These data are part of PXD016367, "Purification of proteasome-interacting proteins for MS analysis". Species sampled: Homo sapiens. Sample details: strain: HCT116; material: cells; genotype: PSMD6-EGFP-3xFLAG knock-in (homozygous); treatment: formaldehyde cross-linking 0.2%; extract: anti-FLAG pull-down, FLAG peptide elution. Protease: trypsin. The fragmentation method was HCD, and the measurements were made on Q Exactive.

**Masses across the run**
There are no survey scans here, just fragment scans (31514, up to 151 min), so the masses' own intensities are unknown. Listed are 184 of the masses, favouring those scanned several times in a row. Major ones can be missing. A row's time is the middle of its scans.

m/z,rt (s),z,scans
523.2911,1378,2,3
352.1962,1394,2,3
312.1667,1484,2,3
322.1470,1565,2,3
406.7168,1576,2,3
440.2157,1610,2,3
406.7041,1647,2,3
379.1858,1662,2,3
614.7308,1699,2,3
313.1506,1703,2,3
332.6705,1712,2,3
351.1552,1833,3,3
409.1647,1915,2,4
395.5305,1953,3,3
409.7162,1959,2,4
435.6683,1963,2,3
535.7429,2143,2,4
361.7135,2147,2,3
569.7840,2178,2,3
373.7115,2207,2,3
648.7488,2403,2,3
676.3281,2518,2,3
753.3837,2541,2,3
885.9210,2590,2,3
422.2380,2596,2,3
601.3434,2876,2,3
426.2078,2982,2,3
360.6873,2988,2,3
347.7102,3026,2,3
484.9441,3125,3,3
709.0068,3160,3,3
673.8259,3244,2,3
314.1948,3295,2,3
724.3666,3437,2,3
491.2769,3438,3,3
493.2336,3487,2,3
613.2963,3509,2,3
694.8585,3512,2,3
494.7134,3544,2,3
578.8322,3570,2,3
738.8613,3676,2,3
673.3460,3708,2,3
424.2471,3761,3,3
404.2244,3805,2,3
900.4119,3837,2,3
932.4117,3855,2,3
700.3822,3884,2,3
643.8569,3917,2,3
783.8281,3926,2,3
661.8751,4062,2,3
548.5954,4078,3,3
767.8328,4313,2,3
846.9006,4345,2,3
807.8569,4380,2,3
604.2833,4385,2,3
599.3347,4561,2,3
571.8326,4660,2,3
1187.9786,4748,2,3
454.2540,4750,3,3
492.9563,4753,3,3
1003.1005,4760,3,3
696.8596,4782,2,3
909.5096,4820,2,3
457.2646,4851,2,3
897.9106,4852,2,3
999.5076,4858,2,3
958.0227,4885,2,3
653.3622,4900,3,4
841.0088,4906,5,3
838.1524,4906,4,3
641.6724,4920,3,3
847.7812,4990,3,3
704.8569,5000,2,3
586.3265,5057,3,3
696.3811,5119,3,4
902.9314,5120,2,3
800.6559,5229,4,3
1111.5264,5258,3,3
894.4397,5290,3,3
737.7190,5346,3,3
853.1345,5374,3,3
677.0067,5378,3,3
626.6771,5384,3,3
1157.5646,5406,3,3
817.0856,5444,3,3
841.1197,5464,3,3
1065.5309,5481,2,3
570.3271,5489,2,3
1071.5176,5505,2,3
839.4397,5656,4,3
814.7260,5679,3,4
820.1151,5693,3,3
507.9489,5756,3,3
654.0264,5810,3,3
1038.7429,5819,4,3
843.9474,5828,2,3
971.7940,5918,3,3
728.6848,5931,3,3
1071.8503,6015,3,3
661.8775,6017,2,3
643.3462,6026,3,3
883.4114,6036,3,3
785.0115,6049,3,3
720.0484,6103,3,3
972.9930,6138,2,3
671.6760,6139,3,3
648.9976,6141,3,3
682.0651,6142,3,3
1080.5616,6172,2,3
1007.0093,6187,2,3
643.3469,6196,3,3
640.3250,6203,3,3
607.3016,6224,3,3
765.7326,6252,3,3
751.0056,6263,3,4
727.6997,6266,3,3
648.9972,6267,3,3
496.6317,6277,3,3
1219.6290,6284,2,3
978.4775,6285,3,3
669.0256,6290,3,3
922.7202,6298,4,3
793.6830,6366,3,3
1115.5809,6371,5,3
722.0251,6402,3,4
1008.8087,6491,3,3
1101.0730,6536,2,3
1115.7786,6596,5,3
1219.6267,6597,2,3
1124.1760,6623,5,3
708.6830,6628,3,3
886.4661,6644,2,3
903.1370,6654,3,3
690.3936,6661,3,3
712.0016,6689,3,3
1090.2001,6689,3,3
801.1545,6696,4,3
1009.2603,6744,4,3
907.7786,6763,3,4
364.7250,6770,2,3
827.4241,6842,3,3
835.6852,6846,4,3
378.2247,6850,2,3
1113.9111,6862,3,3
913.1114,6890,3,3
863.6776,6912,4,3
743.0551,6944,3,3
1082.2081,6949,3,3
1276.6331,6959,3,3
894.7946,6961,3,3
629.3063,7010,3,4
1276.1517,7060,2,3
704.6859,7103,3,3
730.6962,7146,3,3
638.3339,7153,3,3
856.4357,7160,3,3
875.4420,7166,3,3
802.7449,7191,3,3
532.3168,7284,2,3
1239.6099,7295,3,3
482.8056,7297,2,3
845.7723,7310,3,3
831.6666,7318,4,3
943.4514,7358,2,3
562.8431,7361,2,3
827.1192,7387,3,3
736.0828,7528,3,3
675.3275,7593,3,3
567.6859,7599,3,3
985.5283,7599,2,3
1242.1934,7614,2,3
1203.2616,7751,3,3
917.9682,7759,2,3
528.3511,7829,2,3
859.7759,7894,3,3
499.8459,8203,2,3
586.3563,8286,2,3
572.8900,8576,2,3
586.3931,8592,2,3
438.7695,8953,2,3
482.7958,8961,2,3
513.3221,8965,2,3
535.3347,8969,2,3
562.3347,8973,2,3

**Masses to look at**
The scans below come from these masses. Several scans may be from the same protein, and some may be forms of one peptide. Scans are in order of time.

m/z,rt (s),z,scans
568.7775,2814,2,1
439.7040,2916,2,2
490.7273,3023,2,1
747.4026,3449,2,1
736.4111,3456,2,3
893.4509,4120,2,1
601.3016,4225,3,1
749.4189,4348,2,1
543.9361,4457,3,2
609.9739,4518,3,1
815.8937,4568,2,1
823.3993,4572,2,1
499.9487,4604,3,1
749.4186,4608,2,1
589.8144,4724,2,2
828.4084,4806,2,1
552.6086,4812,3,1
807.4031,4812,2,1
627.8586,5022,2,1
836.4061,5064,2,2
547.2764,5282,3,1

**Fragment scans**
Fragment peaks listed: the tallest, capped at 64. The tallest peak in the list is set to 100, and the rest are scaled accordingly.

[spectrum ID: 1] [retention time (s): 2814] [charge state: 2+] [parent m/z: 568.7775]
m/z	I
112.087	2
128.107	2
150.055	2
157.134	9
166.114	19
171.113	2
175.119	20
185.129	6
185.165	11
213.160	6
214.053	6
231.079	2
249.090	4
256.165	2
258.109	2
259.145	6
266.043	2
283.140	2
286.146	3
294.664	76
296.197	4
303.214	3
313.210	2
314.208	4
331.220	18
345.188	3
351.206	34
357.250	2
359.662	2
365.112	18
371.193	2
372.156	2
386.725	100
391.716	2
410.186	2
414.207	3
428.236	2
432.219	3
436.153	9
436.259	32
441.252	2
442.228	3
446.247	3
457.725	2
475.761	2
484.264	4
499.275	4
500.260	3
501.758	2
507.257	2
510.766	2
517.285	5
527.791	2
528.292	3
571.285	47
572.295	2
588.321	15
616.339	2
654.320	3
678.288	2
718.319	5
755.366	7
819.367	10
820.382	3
Peak identities: y1 +R at 175.119 | y2 +R at 331.220 | y3 +D at 446.247 | y4 +A at 517.285 | y5 +A at 588.321 | y5^2 at 294.664 | y6^2 +I at 351.206 | y7^2 +A at 386.725 | y8^2 +V at 436.259 | b2 +NC(+47.98) at 266.043 | b3 +V at 365.112 | b4 +A at 436.153 | y2-18 at 313.210 | y3-18 at 428.236 | y4-18 at 499.275 | y4-17 at 500.260 | int. AI-28 at 157.134 | int. VA at 171.113 | int. AI at 185.129 | int. AIA at 256.165 | int. AAD at 258.109 | int. IAAD at 371.193 | int. AADR at 414.207 | imm(R-17) at 112.087
Best hit: NC(+47.98)VAIAADRR
Match probability: 90%

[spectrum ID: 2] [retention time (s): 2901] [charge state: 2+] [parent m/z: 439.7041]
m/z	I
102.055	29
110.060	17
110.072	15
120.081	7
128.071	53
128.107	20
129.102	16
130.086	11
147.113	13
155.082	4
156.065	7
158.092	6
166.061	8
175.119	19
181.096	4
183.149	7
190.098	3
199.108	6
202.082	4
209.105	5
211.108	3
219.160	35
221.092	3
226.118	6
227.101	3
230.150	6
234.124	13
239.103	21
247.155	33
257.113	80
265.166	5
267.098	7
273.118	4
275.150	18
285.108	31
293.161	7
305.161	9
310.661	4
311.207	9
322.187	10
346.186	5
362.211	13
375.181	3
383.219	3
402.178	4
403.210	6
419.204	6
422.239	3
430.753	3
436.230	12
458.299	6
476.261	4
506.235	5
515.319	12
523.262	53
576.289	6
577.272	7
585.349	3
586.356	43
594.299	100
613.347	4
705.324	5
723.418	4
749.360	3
Peak identities: y1 +R at 175.119 | y2 +F at 322.187 | y3 +N at 436.230 | y4 +S at 523.262 | y5 +A at 594.299 | b1 +(+26.02)-E at 156.065 | b2 +E at 285.108 | y1-17 at 158.092 | y2-17 at 305.161 | y3-17 at 419.204 | y4-17 at 506.235 | y5-18 at 576.289 | y5-17 at 577.272 | y6-18 at 705.324 | b2-18 at 267.098 | a1 at 128.071 | a2 at 257.113 | int. SN at 202.082 | int. ASN at 273.118 | imm(E) at 102.055 | imm(F) at 120.081
Best hit: (+26.02)-EEASNFR
Match probability: 85%

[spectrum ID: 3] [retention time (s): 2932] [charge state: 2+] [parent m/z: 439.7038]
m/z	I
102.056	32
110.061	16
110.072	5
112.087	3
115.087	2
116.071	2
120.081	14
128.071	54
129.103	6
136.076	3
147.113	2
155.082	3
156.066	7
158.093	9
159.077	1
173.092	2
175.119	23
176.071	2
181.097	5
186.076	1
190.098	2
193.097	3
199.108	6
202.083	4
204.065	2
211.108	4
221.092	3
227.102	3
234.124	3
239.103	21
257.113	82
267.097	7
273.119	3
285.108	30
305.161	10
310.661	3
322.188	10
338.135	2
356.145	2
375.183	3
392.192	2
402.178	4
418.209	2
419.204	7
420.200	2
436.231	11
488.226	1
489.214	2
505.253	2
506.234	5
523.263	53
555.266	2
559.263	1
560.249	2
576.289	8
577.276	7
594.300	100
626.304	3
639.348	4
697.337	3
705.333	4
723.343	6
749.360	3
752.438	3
The same precursor as scan 2. Shared peaks include that scan's b1, b2, y1, y2, y3, y4 and y5.
Peak identities: y1 +R at 175.119 | y2 +F at 322.188 | y3 +N at 436.231 | y4 +S at 523.263 | y5 +A at 594.300 | y6 +E at 723.343 | b1 +(+26.02)-E at 156.066 | b2 +E at 285.108 | b3 +A at 356.145 | y1-17 at 158.093 | y2-17 at 305.161 | y3-17 at 419.204 | y4-18 at 505.253 | y4-17 at 506.234 | y5-18 at 576.289 | y5-17 at 577.276 | y6-18 at 705.333 | b2-18 at 267.097 | b3-18 at 338.135 | a1 at 128.071 | a2 at 257.113 | int. AS at 159.077 | int. SN at 202.083 | int. ASN at 273.119 | imm(E) at 102.056 | imm(R-17) at 112.087 | imm(F) at 120.081
Best hit: (+26.02)-EEASNFR
Match probability: 85%

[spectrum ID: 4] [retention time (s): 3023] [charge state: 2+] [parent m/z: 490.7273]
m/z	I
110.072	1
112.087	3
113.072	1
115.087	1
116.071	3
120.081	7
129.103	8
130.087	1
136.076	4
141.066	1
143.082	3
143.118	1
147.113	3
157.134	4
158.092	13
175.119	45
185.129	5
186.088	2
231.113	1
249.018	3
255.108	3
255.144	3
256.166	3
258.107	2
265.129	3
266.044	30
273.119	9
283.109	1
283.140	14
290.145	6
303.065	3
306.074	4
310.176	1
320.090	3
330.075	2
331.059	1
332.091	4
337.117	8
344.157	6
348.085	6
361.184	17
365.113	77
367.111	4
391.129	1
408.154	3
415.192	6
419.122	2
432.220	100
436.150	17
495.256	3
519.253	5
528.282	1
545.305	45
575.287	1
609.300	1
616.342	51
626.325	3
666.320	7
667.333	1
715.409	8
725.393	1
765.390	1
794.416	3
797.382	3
Relative to scan 1, the neutral mass is about 156.10 Da lighter. Shared peaks include scan 1's b2, b3, b4 and y1. Moved by the same mass: that scan's y3 to 290.145 (y2 here), y4 to 361.184 (y3 here), y5 to 432.220 (y4 here).
Peak identities: y1 +R at 175.119 | y2 +D at 290.145 | y3 +A at 361.184 | y4 +A at 432.220 | y5 +I at 545.305 | y6 +A at 616.342 | y7 +V at 715.409 | b2 +NC(+47.98) at 266.044 | b3 +V at 365.113 | b4 +A at 436.150 | y1-17 at 158.092 | y2-17 at 273.119 | y3-17 at 344.157 | y4-17 at 415.192 | y5-17 at 528.282 | b2-17 at 249.018 | b3-17 at 348.085 | b4-17 at 419.122 | a3 at 337.117 | a4 at 408.154 | int. AA-28 at 115.087 | int. AA at 143.082 | int. AI-28 at 157.134 | int. AI at 185.129 | int. AIA at 256.166 | int. AAD at 258.107 | imm(R-17) at 112.087
Best hit: NC(+47.98)VAIAADR
Match probability: 90%

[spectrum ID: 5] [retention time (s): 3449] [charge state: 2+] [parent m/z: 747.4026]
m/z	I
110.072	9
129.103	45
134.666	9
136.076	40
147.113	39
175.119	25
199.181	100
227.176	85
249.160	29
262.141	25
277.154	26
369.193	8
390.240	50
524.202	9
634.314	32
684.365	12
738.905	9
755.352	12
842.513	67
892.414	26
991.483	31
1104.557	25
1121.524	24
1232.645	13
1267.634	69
Peak identities: y1 +K at 147.113 | y2 +D at 262.141 | y6 at 755.352 | y7 +H at 892.414 | y8 +V at 991.483 | y10 +YI at 1267.634 | y10^2 at 634.314 | b2 +II at 227.176 | b3 +Y at 390.240 | b9 at 1104.557 | b10 +K at 1232.645 | y1-18 at 129.103 | a2 at 199.181 | int. IY-28 at 249.160 | int. IY at 277.154 | imm(H) at 110.072 | imm(Y) at 136.076
Best hit: IIYIVHDEVKDK plus a sodium ion in place of a proton (+21.982 Da), site not determined
Match probability: 90%

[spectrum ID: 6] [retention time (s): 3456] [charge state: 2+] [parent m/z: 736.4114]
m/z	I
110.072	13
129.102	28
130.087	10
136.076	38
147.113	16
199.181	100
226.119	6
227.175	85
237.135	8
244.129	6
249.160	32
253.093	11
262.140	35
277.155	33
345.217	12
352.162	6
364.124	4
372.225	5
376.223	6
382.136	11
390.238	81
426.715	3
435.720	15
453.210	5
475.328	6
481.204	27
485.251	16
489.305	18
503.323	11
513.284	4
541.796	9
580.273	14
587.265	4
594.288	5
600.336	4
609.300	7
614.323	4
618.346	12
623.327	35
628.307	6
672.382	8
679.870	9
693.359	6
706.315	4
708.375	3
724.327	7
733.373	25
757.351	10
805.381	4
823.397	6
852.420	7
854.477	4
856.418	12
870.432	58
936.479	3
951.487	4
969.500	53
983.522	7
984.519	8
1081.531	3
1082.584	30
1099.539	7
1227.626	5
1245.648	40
Compared with scan 5, the neutral mass is about 21.98 Da lighter. The peaks in common include scan 5's b2, b3, y1 and y2. Shifted by that mass: that scan's b9 to 1082.584, y6 to 733.373, y7 to 870.432, y8 to 969.500, y10 to 1245.648.
Peak identities: y1 +K at 147.113 | y2 +D at 262.140 | y4 +VK at 489.305 | y5 +E at 618.346 | y6 +D at 733.373 | y7 +H at 870.432 | y7^2 at 435.720 | y8 +V at 969.500 | y8^2 at 485.251 | y10 +YI at 1245.648 | y10^2 at 623.327 | y11^2 +I at 679.870 | b2 +II at 227.175 | b3 +Y at 390.238 | b4 +I at 503.323 | b7 +VHD at 854.477 | b8 +E at 983.522 | b9 +V at 1082.584 | b9^2 at 541.796 | y1-18 at 129.102 | y1-17 at 130.087 | y2-18 at 244.129 | y5-18 at 600.336 | y7-18 at 852.420 | y7-18^2 at 426.715 | y8-18 at 951.487 | y10-18^2 at 614.323 | b3-18 at 372.225 | a2 at 199.181 | a4 at 475.328 | int. VH at 237.135 | int. IY-28 at 249.160 | int. HD at 253.093 | int. IY at 277.155 | int. VHD at 352.162 | int. HDE-18 at 364.124 | int. YIV at 376.223 | int. HDE at 382.136 | int. VHDE at 481.204 | int. YIVH at 513.284 | imm(H) at 110.072 | imm(Y) at 136.076 | b8 M+1 at 984.519
Best hit: IIYIVHDEVKDK
Match probability: 99%

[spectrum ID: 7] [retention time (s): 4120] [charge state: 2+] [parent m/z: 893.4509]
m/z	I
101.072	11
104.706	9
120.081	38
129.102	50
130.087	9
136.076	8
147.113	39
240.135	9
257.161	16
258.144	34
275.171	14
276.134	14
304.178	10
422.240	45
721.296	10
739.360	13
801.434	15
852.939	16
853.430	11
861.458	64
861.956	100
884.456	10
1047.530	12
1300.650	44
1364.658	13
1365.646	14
Peak identities: y1 +K at 147.113 | y2 +Q at 275.171 | y3 +F at 422.240 | y6 +TTD at 739.360 | b2 +RF at 304.178 | b7 at 801.434 | b9 +M(+15.99)V at 1047.530 | b12 +TTD at 1364.658 | y1-18 at 129.102 | y1-17 at 130.087 | y2-18 at 257.161 | y2-17 at 258.144 | int. FQ at 276.134 | imm(Q) at 101.072 | imm(F) at 120.081
Best hit: RFGIQAQM(+15.99)VTTDFQK
Match probability: 90%

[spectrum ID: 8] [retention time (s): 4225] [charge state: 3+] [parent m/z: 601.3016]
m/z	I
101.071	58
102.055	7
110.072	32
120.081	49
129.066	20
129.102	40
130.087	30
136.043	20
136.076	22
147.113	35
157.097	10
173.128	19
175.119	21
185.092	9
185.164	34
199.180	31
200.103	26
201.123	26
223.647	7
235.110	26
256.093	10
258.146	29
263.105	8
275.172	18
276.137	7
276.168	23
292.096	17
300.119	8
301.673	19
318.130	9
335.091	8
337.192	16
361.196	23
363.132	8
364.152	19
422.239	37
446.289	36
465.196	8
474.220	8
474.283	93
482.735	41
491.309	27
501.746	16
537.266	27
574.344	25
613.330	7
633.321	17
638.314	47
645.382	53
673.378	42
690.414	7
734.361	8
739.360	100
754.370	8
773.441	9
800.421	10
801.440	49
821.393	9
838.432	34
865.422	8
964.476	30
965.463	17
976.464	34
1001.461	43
Against scan 7, the neutral mass is about 16.00 Da heavier. The peaks in common include that scan's b7, y1, y2, y3 and y6.
Peak identities: y1 +K at 147.113 | y2 +Q at 275.172 | y3 +F at 422.239 | y4 +D at 537.266 | y5 +T at 638.314 | y6 +T at 739.360 | y7 +V at 838.432 | y8 +M(+31.99) at 1001.461 | b3 +RFG at 361.196 | b4 +I at 474.283 | b5^2 +Q at 301.673 | b6 +A at 673.378 | b6^2 at 337.192 | b7 +Q at 801.440 | b8 +M(+31.99) at 964.476 | b8^2 at 482.735 | b11^2 +VTT at 633.321 | y1-18 at 129.102 | y1-17 at 130.087 | y2-17 at 258.146 | y7-17 at 821.393 | b8-17^2 at 474.220 | a4 at 446.289 | a6 at 645.382 | a7 at 773.441 | int. VT-28 at 173.128 | int. QA at 200.103 | int. VT at 201.123 | int. M(+31.99)V-28 at 235.110 | int. M(+31.99)V at 263.105 | int. QM(+31.99) at 292.096 | int. TTD-18 at 300.119 | int. TTD at 318.130 | int. AQM(+31.99) at 363.132 | int. M(+31.99)VT at 364.152 | int. TTDF at 465.196 | imm(Q) at 101.071 | imm(F) at 120.081
Best hit: RFGIQAQM(+31.99)VTTDFQK
Match probability: 90%

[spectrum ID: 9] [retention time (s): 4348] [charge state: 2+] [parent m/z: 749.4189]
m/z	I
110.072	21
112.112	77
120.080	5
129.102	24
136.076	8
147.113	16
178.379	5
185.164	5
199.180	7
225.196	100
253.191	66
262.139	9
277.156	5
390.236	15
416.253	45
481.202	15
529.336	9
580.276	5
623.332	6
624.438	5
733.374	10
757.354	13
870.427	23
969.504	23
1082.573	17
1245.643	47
Against scan 6, the neutral mass is about 26.02 Da heavier. Shared peaks include that scan's y1, y2, y6, y7, y8, y10 and y10^2. Shifted by that mass: scan 6's b2 to 253.191, b3 to 416.253, b4 to 529.336.
Peak identities: y1 +K at 147.113 | y2 +D at 262.139 | y3 +K at 390.236 | y6 +DEV at 733.374 | y7 +H at 870.427 | y8 +V at 969.504 | y9 +I at 1082.573 | y10 +Y at 1245.643 | y10^2 at 623.332 | b2 +(+26.02)-II at 253.191 | b3 +Y at 416.253 | b4 +I at 529.336 | y1-18 at 129.102 | a1 at 112.112 | a2 at 225.196 | int. IY at 277.156 | int. VHDE at 481.202 | imm(H) at 110.072 | imm(Y) at 136.076
Best hit: (+26.02)-IIYIVHDEVKDK
Match probability: 85%

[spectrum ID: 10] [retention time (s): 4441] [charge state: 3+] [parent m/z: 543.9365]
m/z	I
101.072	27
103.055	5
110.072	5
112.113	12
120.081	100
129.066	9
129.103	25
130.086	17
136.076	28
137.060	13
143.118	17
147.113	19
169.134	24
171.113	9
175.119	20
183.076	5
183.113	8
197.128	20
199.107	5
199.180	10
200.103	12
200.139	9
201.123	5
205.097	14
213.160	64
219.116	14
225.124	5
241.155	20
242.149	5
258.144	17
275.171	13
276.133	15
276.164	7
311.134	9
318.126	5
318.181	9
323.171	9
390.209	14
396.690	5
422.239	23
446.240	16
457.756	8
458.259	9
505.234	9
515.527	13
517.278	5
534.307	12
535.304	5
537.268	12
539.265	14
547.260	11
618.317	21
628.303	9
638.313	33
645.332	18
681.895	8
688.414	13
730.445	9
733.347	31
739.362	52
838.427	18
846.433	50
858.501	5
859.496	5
Against scan 7, the neutral mass is about 156.10 Da lighter. Shared peaks include that scan's y1, y2, y3 and y6. Moved by the same mass: that scan's b7 to 645.332 (b6 here).
Peak identities: y1 +K at 147.113 | y2 +Q at 275.171 | y3 +F at 422.239 | y4 +D at 537.268 | y5 +T at 638.313 | y6 +T at 739.362 | y7 +V at 838.427 | b2 +FG at 205.097 | b3 +I at 318.181 | b4 +Q at 446.240 | b5 +A at 517.278 | b6 +Q at 645.332 | y1-18 at 129.103 | y1-17 at 130.086 | y2-17 at 258.144 | y13-17^2 at 733.347 | b6-17 at 628.303 | imm(Q) at 101.072 | imm(F) at 120.081
Best hit: FGIQAQM(+15.99)VTTDFQK
Match probability: 99%

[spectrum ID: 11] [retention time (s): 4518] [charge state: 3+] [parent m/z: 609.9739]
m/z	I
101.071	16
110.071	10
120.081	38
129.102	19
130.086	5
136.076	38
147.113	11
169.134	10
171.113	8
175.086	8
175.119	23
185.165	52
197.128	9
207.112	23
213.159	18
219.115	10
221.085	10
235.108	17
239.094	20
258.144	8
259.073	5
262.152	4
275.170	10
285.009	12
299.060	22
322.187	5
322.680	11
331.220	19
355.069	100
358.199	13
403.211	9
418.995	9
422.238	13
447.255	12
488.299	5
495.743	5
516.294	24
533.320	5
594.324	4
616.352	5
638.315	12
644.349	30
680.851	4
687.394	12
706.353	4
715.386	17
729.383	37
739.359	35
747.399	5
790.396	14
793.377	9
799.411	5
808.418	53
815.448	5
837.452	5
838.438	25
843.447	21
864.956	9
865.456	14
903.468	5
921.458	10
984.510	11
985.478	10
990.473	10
Against scan 7, the neutral mass is about 42.01 Da heavier. The peaks in common include scan 7's y1, y2, y3 and y6. Moved by the same mass: that scan's b7 to 843.447.
Peak identities: y1 +K at 147.113 | y2 +Q at 275.170 | y3 +F at 422.238 | y5 +TD at 638.315 | y6 +T at 739.359 | y7 +V at 838.438 | y8 +M(+15.99) at 985.478 | b3 +(+42.01)-RFG at 403.211 | b4 +I at 516.294 | b5 +Q at 644.349 | b5^2 at 322.680 | b6 +A at 715.386 | b6^2 at 358.199 | b7 +Q at 843.447 | b8 +M(+15.99) at 990.473 | b8^2 at 495.743 | y1-18 at 129.102 | y1-17 at 130.086 | y2-17 at 258.144 | a4 at 488.299 | a5 at 616.352 | a6 at 687.394 | a7 at 815.448 | imm(Q) at 101.071 | imm(F) at 120.081
Best hit: (+42.01)-RFGIQAQM(+15.99)VTTDFQK
Match probability: 70%

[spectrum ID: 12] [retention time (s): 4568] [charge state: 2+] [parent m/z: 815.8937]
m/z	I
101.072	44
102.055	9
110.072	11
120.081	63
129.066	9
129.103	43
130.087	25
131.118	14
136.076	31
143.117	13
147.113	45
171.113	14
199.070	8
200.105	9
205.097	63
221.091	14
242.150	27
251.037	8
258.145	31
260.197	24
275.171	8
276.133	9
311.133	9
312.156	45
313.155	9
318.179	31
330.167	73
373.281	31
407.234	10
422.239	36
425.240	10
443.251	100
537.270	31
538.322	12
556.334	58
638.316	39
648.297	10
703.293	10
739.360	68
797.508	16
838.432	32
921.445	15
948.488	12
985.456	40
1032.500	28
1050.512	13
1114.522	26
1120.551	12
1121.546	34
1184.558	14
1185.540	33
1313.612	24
Against scan 10, the neutral mass is about 0.99 Da heavier. Recurring here: that scan's b3, y1, y2, y3, y4, y5, y6 and y7.
Peak identities: y1 +K at 147.113 | y2 +Q at 275.171 | y3 +F at 422.239 | y4 +D at 537.270 | y5 +T at 638.316 | y6 +T at 739.360 | y7 +V at 838.432 | y8 +M(+15.99) at 985.456 | y9 +Q(+0.98) at 1114.522 | y10 +A at 1185.540 | y11 +Q at 1313.612 | b2 +FG at 205.097 | b3 +I at 318.179 | y1-18 at 129.103 | y1-17 at 130.087 | y2-17 at 258.145 | y9-64 at 1050.512 | y10-64 at 1121.546 | y11-18^2 at 648.297 | int. GI-28 at 143.117 | int. GI at 171.113 | int. QA at 200.105 | int. IQ at 242.150 | int. FQ at 276.133 | imm(Q) at 101.072 | imm(F) at 120.081
Best hit: FGIQAQ(+0.98)M(+15.99)VTTDFQK
Match probability: 70%
Other contenders: FGIQ(+0.98)AQM(+15.99)VTTDFQK (prob. 25%)
The fragments leave the site open.

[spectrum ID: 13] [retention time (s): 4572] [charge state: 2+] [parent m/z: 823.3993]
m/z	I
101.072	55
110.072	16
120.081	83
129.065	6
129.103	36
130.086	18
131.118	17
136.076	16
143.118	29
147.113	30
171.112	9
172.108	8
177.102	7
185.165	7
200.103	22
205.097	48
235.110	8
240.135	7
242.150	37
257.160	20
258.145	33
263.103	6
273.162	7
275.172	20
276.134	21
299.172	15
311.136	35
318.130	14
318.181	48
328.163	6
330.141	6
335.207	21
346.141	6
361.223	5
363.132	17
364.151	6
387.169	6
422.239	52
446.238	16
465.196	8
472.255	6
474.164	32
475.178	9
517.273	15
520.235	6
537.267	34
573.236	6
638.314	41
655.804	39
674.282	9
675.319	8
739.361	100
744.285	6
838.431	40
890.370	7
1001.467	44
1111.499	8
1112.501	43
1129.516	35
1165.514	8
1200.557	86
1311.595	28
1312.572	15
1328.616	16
Relative to scan 8, this peptide measures about 156.10 Da lighter. The peaks in common include that scan's y1, y2, y3, y4, y5, y6, y7 and y8. Shifted by that mass: that scan's b3 to 205.097 (b2 here), b4 to 318.181 (b3 here), b6 to 517.273 (b5 here).
Peak identities: y1 +K at 147.113 | y2 +Q at 275.172 | y3 +F at 422.239 | y4 +D at 537.267 | y5 +T at 638.314 | y6 +T at 739.361 | y7 +V at 838.431 | y8 +M(+31.99) at 1001.467 | y9 +Q at 1129.516 | y10 +A at 1200.557 | y11 +Q at 1328.616 | b2 +FG at 205.097 | b3 +I at 318.181 | b4 +Q at 446.238 | b5 +A at 517.273 | y1-18 at 129.103 | y1-17 at 130.086 | y2-18 at 257.160 | y2-17 at 258.145 | y4-17 at 520.235 | y9-18 at 1111.499 | y9-17 at 1112.501 | y11-17 at 1311.595 | y11-18^2 at 655.804 | a2 at 177.102 | int. GI-28 at 143.118 | int. GI at 171.112 | int. QA-28 at 172.108 | int. QA at 200.103 | int. DF-28 at 235.110 | int. IQ at 242.150 | int. DF at 263.103 | int. FQ at 276.134 | int. GIQ at 299.172 | int. TTD at 318.130 | int. QAQ at 328.163 | int. M(+31.99)VT-18 at 346.141 | int. AQM(+31.99) at 363.132 | int. M(+31.99)VT at 364.151 | int. TTDF at 465.196 | imm(Q) at 101.072 | imm(F) at 120.081
Best hit: FGIQAQM(+31.99)VTTDFQK
Match probability: 90%

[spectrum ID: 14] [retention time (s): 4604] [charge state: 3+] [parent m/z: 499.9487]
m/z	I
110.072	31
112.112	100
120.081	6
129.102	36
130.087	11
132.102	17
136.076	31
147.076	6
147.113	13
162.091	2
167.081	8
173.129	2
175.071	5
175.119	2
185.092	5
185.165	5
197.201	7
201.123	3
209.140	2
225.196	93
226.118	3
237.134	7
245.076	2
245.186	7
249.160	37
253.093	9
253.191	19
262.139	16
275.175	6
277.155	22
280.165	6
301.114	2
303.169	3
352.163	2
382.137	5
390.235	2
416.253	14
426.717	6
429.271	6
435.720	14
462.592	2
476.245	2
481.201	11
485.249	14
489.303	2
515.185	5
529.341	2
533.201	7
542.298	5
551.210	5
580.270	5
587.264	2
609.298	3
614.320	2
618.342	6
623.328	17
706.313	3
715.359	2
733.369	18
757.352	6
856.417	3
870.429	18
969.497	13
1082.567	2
The same neutral mass as scan 9, at another charge, but 4 min later. Shared peaks include scan 9's y1, y2, y3, y6, y7, y8, y9 and y10^2.
Peak identities: y1 +K at 147.113 | y2 +D at 262.139 | y3 +K at 390.235 | y4 +V at 489.303 | y5 +E at 618.342 | y6 +D at 733.369 | y7 +H at 870.429 | y7^2 at 435.720 | y8 +V at 969.497 | y8^2 at 485.249 | y9 +I at 1082.567 | y10^2 +Y at 623.328 | b2 +(+26.02)-II at 253.191 | b3 +Y at 416.253 | b4 +I at 529.341 | y1-18 at 129.102 | y1-17 at 130.087 | y6-18 at 715.359 | y7-18^2 at 426.717 | y8-18^2 at 476.245 | y10-18^2 at 614.320 | a1 at 112.112 | a2 at 225.196 | int. VH-28 at 209.140 | int. VH at 237.134 | int. DE at 245.076 | int. IY-28 at 249.160 | int. HD at 253.093 | int. IY at 277.155 | int. VHD at 352.163 | int. HDE at 382.137 | int. VHDE at 481.201 | imm(H) at 110.072 | imm(Y) at 136.076
Best hit: (+26.02)-IIYIVHDEVKDK
Match probability: 85%

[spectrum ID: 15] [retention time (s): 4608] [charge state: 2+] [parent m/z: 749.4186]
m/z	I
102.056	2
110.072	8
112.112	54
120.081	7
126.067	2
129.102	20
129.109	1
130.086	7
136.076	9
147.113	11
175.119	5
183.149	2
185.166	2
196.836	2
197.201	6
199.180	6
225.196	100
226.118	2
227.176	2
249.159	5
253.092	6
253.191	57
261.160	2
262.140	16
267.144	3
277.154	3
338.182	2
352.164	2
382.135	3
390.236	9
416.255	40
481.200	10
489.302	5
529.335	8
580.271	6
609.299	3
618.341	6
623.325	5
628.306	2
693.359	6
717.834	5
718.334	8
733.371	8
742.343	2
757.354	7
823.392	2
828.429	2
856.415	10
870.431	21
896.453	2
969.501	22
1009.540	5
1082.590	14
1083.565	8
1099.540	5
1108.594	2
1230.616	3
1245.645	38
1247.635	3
The same precursor as scan 9, but 4 min later. Shared peaks include scan 9's y2, y3, y6, y7, y8, y9, y10 and y10^2.
Peak identities: y1 +K at 147.113 | y2 +D at 262.140 | y3 +K at 390.236 | y4 +V at 489.302 | y5 +E at 618.341 | y6 +D at 733.371 | y7 +H at 870.431 | y8 +V at 969.501 | y9 +I at 1082.590 | y10 +Y at 1245.645 | y10^2 at 623.325 | b2 +(+26.02)-II at 253.191 | b3 +Y at 416.255 | b4 +I at 529.335 | b8 at 1009.540 | b9 +V at 1108.594 | y1-18 at 129.102 | y1-17 at 130.086 | a1 at 112.112 | a2 at 225.196 | int. IY-28 at 249.159 | int. HD at 253.092 | int. IY at 277.154 | int. HDE at 382.135 | int. VHDE at 481.200 | imm(E) at 102.056 | imm(H) at 110.072 | imm(Y) at 136.076
Best hit: (+26.02)-IIYIVHDEVKDK
Match probability: 80%

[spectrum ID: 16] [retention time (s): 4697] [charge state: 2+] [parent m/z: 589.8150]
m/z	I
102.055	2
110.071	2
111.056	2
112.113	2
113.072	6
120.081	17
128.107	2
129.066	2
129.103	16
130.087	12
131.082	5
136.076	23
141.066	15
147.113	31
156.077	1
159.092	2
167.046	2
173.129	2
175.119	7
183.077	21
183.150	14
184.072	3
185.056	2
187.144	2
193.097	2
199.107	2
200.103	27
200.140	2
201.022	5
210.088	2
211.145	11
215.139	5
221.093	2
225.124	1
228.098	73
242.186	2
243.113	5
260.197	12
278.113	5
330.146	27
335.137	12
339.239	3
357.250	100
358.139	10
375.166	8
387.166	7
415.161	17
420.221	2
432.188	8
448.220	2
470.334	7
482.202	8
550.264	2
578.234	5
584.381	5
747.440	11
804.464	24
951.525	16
Peak identities: y1 +K at 147.113 | y2 +L at 260.197 | y3 +P at 357.250 | y4 +I at 470.334 | y5 +N at 584.381 | y6 +Y at 747.440 | y7 +G at 804.464 | y8 +F at 951.525 | b2 +(+26.02)-SN at 228.098 | b3 +F at 375.166 | b4 +G at 432.188 | y1-18 at 129.103 | y1-17 at 130.087 | y2-18 at 242.186 | y3-18 at 339.239 | b2-18 at 210.088 | b3-17 at 358.139 | b4-17 at 415.161 | a2 at 200.103 | int. IP-28 at 183.150 | int. GY-28 at 193.097 | int. IP at 211.145 | int. GY at 221.093 | int. YN at 278.113 | int. GYN at 335.137 | int. GYNI at 448.220 | int. NFGY at 482.202 | imm(F) at 120.081 | imm(Y) at 136.076
Best hit: (+26.02)-SNFGYNIPLK
Match probability: 85%

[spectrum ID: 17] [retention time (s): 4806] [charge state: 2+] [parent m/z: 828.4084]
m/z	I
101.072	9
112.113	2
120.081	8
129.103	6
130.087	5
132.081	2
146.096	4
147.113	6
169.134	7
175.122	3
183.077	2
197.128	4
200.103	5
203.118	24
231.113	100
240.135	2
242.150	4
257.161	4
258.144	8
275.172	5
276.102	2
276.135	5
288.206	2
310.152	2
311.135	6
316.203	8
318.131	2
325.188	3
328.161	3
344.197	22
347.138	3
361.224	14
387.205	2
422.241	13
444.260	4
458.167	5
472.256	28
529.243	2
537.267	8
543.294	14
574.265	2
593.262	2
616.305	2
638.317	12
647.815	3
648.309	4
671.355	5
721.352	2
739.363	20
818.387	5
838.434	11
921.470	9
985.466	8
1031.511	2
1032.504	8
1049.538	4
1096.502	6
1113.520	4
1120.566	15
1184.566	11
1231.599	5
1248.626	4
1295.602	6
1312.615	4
Compared with scan 10, the neutral mass is about 26.01 Da heavier. The peaks in common include that scan's y1, y2, y3, y4, y5, y6 and y7. Moved by the same mass: scan 10's b2 to 231.113, b3 to 344.197, b4 to 472.256, b5 to 543.294, b6 to 671.355.
Peak identities: y1 +K at 147.113 | y2 +Q at 275.172 | y3 +F at 422.241 | y4 +D at 537.267 | y5 +T at 638.317 | y6 +T at 739.363 | y7 +V at 838.434 | y8 +M(+15.99) at 985.466 | y9 +Q at 1113.520 | y10 +A at 1184.566 | y11 +Q at 1312.615 | b2 +(+26.02)-FG at 231.113 | b3 +I at 344.197 | b4 +Q at 472.256 | b5 +A at 543.294 | b6 +Q at 671.355 | b7 +M(+15.99) at 818.387 | y1-18 at 129.103 | y1-17 at 130.087 | y2-18 at 257.161 | y2-17 at 258.144 | y6-18 at 721.352 | y8-64 at 921.470 | y9-17 at 1096.502 | y10-64 at 1120.566 | y11-64 at 1248.626 | y11-17 at 1295.602 | y11-18^2 at 647.815 | a1 at 146.096 | a2 at 203.118 | a3 at 316.203 | a4 at 444.260 | int. QA at 200.103 | int. IQ at 242.150 | int. QM(+15.99) at 276.102 | int. FQ at 276.135 | int. TTD at 318.131 | int. QAQ at 328.161 | int. AQM(+15.99) at 347.138 | imm(Q) at 101.072 | imm(F) at 120.081
Best hit: (+26.02)-FGIQAQM(+15.99)VTTDFQK
Match probability: 90%

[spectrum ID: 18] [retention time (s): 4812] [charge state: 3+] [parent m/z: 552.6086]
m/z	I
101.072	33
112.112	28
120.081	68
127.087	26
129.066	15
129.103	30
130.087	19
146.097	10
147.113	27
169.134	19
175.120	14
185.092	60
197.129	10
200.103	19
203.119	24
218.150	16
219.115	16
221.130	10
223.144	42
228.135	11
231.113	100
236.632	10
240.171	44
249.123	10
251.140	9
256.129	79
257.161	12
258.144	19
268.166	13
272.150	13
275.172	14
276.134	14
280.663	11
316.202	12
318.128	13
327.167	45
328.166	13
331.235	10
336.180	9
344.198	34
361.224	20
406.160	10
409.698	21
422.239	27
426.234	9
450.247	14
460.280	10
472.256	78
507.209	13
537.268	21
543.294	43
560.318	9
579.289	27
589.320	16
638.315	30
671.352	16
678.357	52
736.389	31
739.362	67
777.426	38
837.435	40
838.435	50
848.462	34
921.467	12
The same neutral mass as scan 17, in a different charge state and at about the same time. Shared peaks include scan 17's b6, y1, y2, y3, y4, y5, y6 and y7.
Peak identities: y1 +K at 147.113 | y2 +Q at 275.172 | y3 +F at 422.239 | y4 +D at 537.268 | y5 +T at 638.315 | y6 +T at 739.362 | y7 +V at 838.435 | b2 +(+26.02)-FG at 231.113 | b3 +I at 344.198 | b4 +Q at 472.256 | b5 +A at 543.294 | b6 +Q at 671.352 | y1-18 at 129.103 | y1-17 at 130.087 | y2-18 at 257.161 | y2-17 at 258.144 | y8-64 at 921.467 | a1 at 146.097 | a2 at 203.119 | a3 at 316.202 | int. TTD at 318.128 | imm(Q) at 101.072 | imm(F) at 120.081
Best hit: (+26.02)-FGIQAQM(+15.99)VTTDFQK
Match probability: 85%

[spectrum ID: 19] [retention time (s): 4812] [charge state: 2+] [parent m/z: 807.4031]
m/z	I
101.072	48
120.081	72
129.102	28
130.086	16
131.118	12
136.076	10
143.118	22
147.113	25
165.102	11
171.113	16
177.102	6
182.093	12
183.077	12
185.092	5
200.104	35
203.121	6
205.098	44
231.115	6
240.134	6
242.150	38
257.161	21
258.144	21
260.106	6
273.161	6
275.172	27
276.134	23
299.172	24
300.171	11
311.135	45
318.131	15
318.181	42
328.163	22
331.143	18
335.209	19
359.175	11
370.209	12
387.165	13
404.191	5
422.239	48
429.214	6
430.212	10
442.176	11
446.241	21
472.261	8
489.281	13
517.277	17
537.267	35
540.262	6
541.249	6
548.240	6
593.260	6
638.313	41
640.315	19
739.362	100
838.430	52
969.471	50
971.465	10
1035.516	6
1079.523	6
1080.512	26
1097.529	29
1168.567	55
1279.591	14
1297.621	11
Relative to scan 10, this peptide measures about 16.00 Da lighter. Shared peaks include scan 10's b5, y1, y2, y3, y4, y5, y6 and y7.
Peak identities: y1 +K at 147.113 | y2 +Q at 275.172 | y3 +F at 422.239 | y4 +D at 537.267 | y5 +T at 638.313 | y6 +T at 739.362 | y7 +V at 838.430 | y8 +M at 969.471 | y9 +Q at 1097.529 | y10 +A at 1168.567 | b2 +FG at 205.098 | b3 +I at 318.181 | b4 +Q at 446.241 | b5 +A at 517.277 | y1-18 at 129.102 | y1-17 at 130.086 | y2-18 at 257.161 | y2-17 at 258.144 | y9-18 at 1079.523 | y9-17 at 1080.512 | y9-18^2 at 540.262 | y11-17 at 1279.591 | b3-18 at 300.171 | b4-17 at 429.214 | a2 at 177.102 | a5 at 489.281 | int. GI-28 at 143.118 | int. GI at 171.113 | int. QA at 200.104 | int. MV-28 at 203.121 | int. MV at 231.115 | int. IQ at 242.150 | int. QM at 260.106 | int. FQ at 276.134 | int. GIQ at 299.172 | int. TTD at 318.131 | int. QAQ at 328.163 | int. AQM at 331.143 | int. QMV at 359.175 | int. GIQA at 370.209 | int. AQMV at 430.212 | imm(Q) at 101.072 | imm(F) at 120.081
Best hit: FGIQAQMVTTDFQK
Match probability: 99%

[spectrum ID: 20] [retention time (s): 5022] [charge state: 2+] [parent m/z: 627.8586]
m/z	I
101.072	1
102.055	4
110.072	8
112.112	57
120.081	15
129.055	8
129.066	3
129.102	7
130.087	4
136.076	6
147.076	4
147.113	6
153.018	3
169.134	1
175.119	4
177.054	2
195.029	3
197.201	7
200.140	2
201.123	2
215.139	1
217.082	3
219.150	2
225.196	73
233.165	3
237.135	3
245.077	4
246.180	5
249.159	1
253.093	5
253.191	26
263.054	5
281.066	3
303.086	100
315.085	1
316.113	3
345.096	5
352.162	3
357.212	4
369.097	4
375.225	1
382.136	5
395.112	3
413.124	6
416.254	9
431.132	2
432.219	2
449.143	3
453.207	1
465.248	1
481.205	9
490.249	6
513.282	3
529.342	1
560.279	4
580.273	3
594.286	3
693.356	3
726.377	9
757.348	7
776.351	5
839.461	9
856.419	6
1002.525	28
Compared with scan 9, this peptide measures about 243.12 Da lighter. The peaks in common include that scan's b2, b3, b4 and y1. Shifted by that mass: scan 9's y6 to 490.249 (y4 here), y8 to 726.377 (y6 here), y9 to 839.461 (y7 here), y10 to 1002.525 (y8 here).
Peak identities: y1 +K at 147.113 | y2 +V at 246.180 | y3 +E at 375.225 | y4 +D at 490.249 | y6 +VH at 726.377 | y7 +I at 839.461 | y8 +Y at 1002.525 | b2 +(+26.02)-II at 253.191 | b3 +Y at 416.254 | b4 +I at 529.342 | y1-18 at 129.102 | y1-17 at 130.087 | y3-18 at 357.212 | a1 at 112.112 | a2 at 225.196 | int. DE-28 at 217.082 | int. VH at 237.135 | int. DE at 245.077 | int. HD at 253.093 | int. VHD at 352.162 | int. HDE at 382.136 | int. IVHD at 465.248 | int. VHDE at 481.205 | int. YIVH at 513.282 | imm(E) at 102.055 | imm(H) at 110.072 | imm(Y) at 136.076
Best hit: (+26.02)-IIYIVHDEVK
Match probability: 85%

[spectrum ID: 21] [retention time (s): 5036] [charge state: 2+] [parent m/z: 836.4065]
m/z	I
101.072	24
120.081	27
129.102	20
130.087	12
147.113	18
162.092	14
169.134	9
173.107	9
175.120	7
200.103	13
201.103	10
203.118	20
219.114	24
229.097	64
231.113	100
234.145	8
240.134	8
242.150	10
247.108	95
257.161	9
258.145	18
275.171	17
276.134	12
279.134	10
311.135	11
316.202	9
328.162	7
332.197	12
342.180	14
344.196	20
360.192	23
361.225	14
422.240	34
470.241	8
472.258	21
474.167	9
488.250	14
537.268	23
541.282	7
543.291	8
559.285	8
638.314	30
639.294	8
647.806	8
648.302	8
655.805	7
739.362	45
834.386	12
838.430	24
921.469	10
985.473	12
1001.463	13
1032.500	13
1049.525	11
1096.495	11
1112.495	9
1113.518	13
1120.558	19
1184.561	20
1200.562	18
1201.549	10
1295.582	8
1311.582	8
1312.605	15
Compared with scan 10, the neutral mass is about 42.01 Da heavier. The peaks in common include that scan's y1, y2, y3, y4, y5, y6 and y7. Shifted by that mass: scan 10's b2 to 247.108, b3 to 360.192, b4 to 488.250, b5 to 559.285.
Peak identities: y1 +K at 147.113 | y2 +Q at 275.171 | y3 +F at 422.240 | y4 +D at 537.268 | y5 +T at 638.314 | y6 +T at 739.362 | y7 +V at 838.430 | y8 +M(+15.99) at 985.473 | y9 +Q at 1113.518 | y10 +A at 1184.561 | b2 +(+42.01)-FG at 247.108 | b3 +I at 360.192 | b4 +Q at 488.250 | b5 +A at 559.285 | b7 +QM(+15.99) at 834.386 | y1-18 at 129.102 | y1-17 at 130.087 | y2-18 at 257.161 | y2-17 at 258.145 | y8-64 at 921.469 | y9-64 at 1049.525 | y9-17 at 1096.495 | y10-64 at 1120.558 | y11-17 at 1295.582 | y11-18^2 at 647.806 | y11-17^2 at 648.302 | b2-18 at 229.097 | b3-18 at 342.180 | b4-18 at 470.241 | b5-18 at 541.282 | a1 at 162.092 | a2 at 219.114 | a3 at 332.197 | int. QA at 200.103 | int. IQ at 242.150 | int. FQ at 276.134 | int. QAQ at 328.162 | imm(Q) at 101.072 | imm(F) at 120.081
Best hit: (+42.01)-FGIQAQM(+15.99)VTTDFQK
Match probability: 75%

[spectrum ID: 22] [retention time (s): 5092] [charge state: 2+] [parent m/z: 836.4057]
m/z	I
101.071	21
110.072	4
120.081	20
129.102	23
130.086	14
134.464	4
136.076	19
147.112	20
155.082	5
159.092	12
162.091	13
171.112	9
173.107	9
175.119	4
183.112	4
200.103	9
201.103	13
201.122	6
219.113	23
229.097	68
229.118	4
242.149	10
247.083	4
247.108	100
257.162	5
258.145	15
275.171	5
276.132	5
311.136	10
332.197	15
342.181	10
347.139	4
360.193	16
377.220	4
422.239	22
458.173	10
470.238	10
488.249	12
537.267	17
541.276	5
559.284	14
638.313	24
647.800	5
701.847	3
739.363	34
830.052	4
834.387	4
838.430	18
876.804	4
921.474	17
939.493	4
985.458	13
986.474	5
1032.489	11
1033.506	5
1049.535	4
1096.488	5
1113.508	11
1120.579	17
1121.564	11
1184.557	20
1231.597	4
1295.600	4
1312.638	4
Against scan 10, this peptide measures about 42.01 Da heavier. The peaks in common include scan 10's y1, y2, y3, y4, y5, y6 and y7. Moved by the same mass: scan 10's b2 to 247.108, b3 to 360.193, b4 to 488.249, b5 to 559.284.
Peak identities: y1 +K at 147.112 | y2 +Q at 275.171 | y3 +F at 422.239 | y4 +D at 537.267 | y5 +T at 638.313 | y6 +T at 739.363 | y7 +V at 838.430 | y8 +M(+15.99) at 985.458 | y9 +Q at 1113.508 | y10 +A at 1184.557 | b2 +(+42.01)-FG at 247.108 | b3 +I at 360.193 | b4 +Q at 488.249 | b5 +A at 559.284 | b7 +QM(+15.99) at 834.387 | y1-18 at 129.102 | y1-17 at 130.086 | y2-18 at 257.162 | y2-17 at 258.145 | y9-17 at 1096.488 | y11-17 at 1295.600 | y11-18^2 at 647.800 | b2-18 at 229.097 | b3-18 at 342.181 | b4-18 at 470.238 | b5-18 at 541.276 | a1 at 162.091 | a2 at 219.113 | a3 at 332.197 | int. GI at 171.112 | int. VT-18 at 183.112 | int. QA at 200.103 | int. VT at 201.122 | int. IQ at 242.149 | int. FQ at 276.132 | int. AQM(+15.99) at 347.139 | imm(Q) at 101.071 | imm(F) at 120.081
Best hit: (+42.01)-FGIQAQM(+15.99)VTTDFQK
Match probability: 70%

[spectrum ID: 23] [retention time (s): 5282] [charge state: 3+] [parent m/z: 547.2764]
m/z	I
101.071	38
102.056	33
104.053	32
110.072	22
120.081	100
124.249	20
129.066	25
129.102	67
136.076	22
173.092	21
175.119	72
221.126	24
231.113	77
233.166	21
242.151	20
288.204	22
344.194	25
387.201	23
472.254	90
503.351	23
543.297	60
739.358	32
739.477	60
Peak identities: y6 at 739.358 | b2 +(+26.02)-FG at 231.113 | b3 +I at 344.194 | b4 +Q at 472.254 | b5 +A at 543.297 | y1-18 at 129.102 | int. IQ at 242.151 | imm(Q) at 101.071 | imm(M) at 104.053 | imm(F) at 120.081
Best hit: (+26.02)-FGIQAQMVTTDFQK
Match probability: 40%

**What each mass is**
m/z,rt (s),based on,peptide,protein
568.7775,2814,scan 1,NC(+47.98)VAIAADRR,PSMB3
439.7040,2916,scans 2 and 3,(+26.02)-EEASNFR,PSMA3
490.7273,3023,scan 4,NC(+47.98)VAIAADR,PSMB3
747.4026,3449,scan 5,IIYIVHDEVKDK + a sodium ion in place of a proton (+21.982 Da) (site open),PSMA3
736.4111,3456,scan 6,IIYIVHDEVKDK,PSMA3
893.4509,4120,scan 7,RFGIQAQM(+15.99)VTTDFQK,PSMB3
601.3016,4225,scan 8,RFGIQAQM(+31.99)VTTDFQK,PSMB3
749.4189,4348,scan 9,(+26.02)-IIYIVHDEVKDK,PSMA3
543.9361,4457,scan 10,FGIQAQM(+15.99)VTTDFQK,PSMB3
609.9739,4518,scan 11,(+42.01)-RFGIQAQM(+15.99)VTTDFQK (uncertain),"PSMB3, if the peptide is right"
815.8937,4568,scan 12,FGIQAQ(+0.98)M(+15.99)VTTDFQK (site uncertain),PSMB3
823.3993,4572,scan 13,FGIQAQM(+31.99)VTTDFQK,PSMB3
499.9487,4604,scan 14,(+26.02)-IIYIVHDEVKDK,PSMA3
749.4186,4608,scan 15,(+26.02)-IIYIVHDEVKDK (uncertain),"PSMA3, if the peptide is right"
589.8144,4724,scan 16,(+26.02)-SNFGYNIPLK,PSMA3
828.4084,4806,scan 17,(+26.02)-FGIQAQM(+15.99)VTTDFQK,PSMB3
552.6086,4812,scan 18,(+26.02)-FGIQAQM(+15.99)VTTDFQK,PSMB3
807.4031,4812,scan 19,FGIQAQMVTTDFQK,PSMB3
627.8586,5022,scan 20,(+26.02)-IIYIVHDEVK,PSMA3
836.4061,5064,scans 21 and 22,(+42.01)-FGIQAQM(+15.99)VTTDFQK (uncertain),"PSMB3, if the peptide is right"
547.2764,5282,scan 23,(+26.02)-FGIQAQMVTTDFQK (only a guess),"PSMB3, if the peptide is right"

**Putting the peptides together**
- Scans 1, 4, 7, 8, 10, 12, 13, 17, 18 and 19: 4 peptides of Proteasome subunit beta type-3 (PSMB3, P49720). These scans cover residues 18-41 of its 205 residues. Scans 11, 21, 22 and 23 may belong here too.
- Scans 2, 3, 5, 6, 9, 14, 16 and 20: 4 peptides of Proteasome subunit alpha type-3 (PSMA3, P25788). These scans cover residues 94-110 and 197-208 of its 255 residues. Scan 15 may belong here too.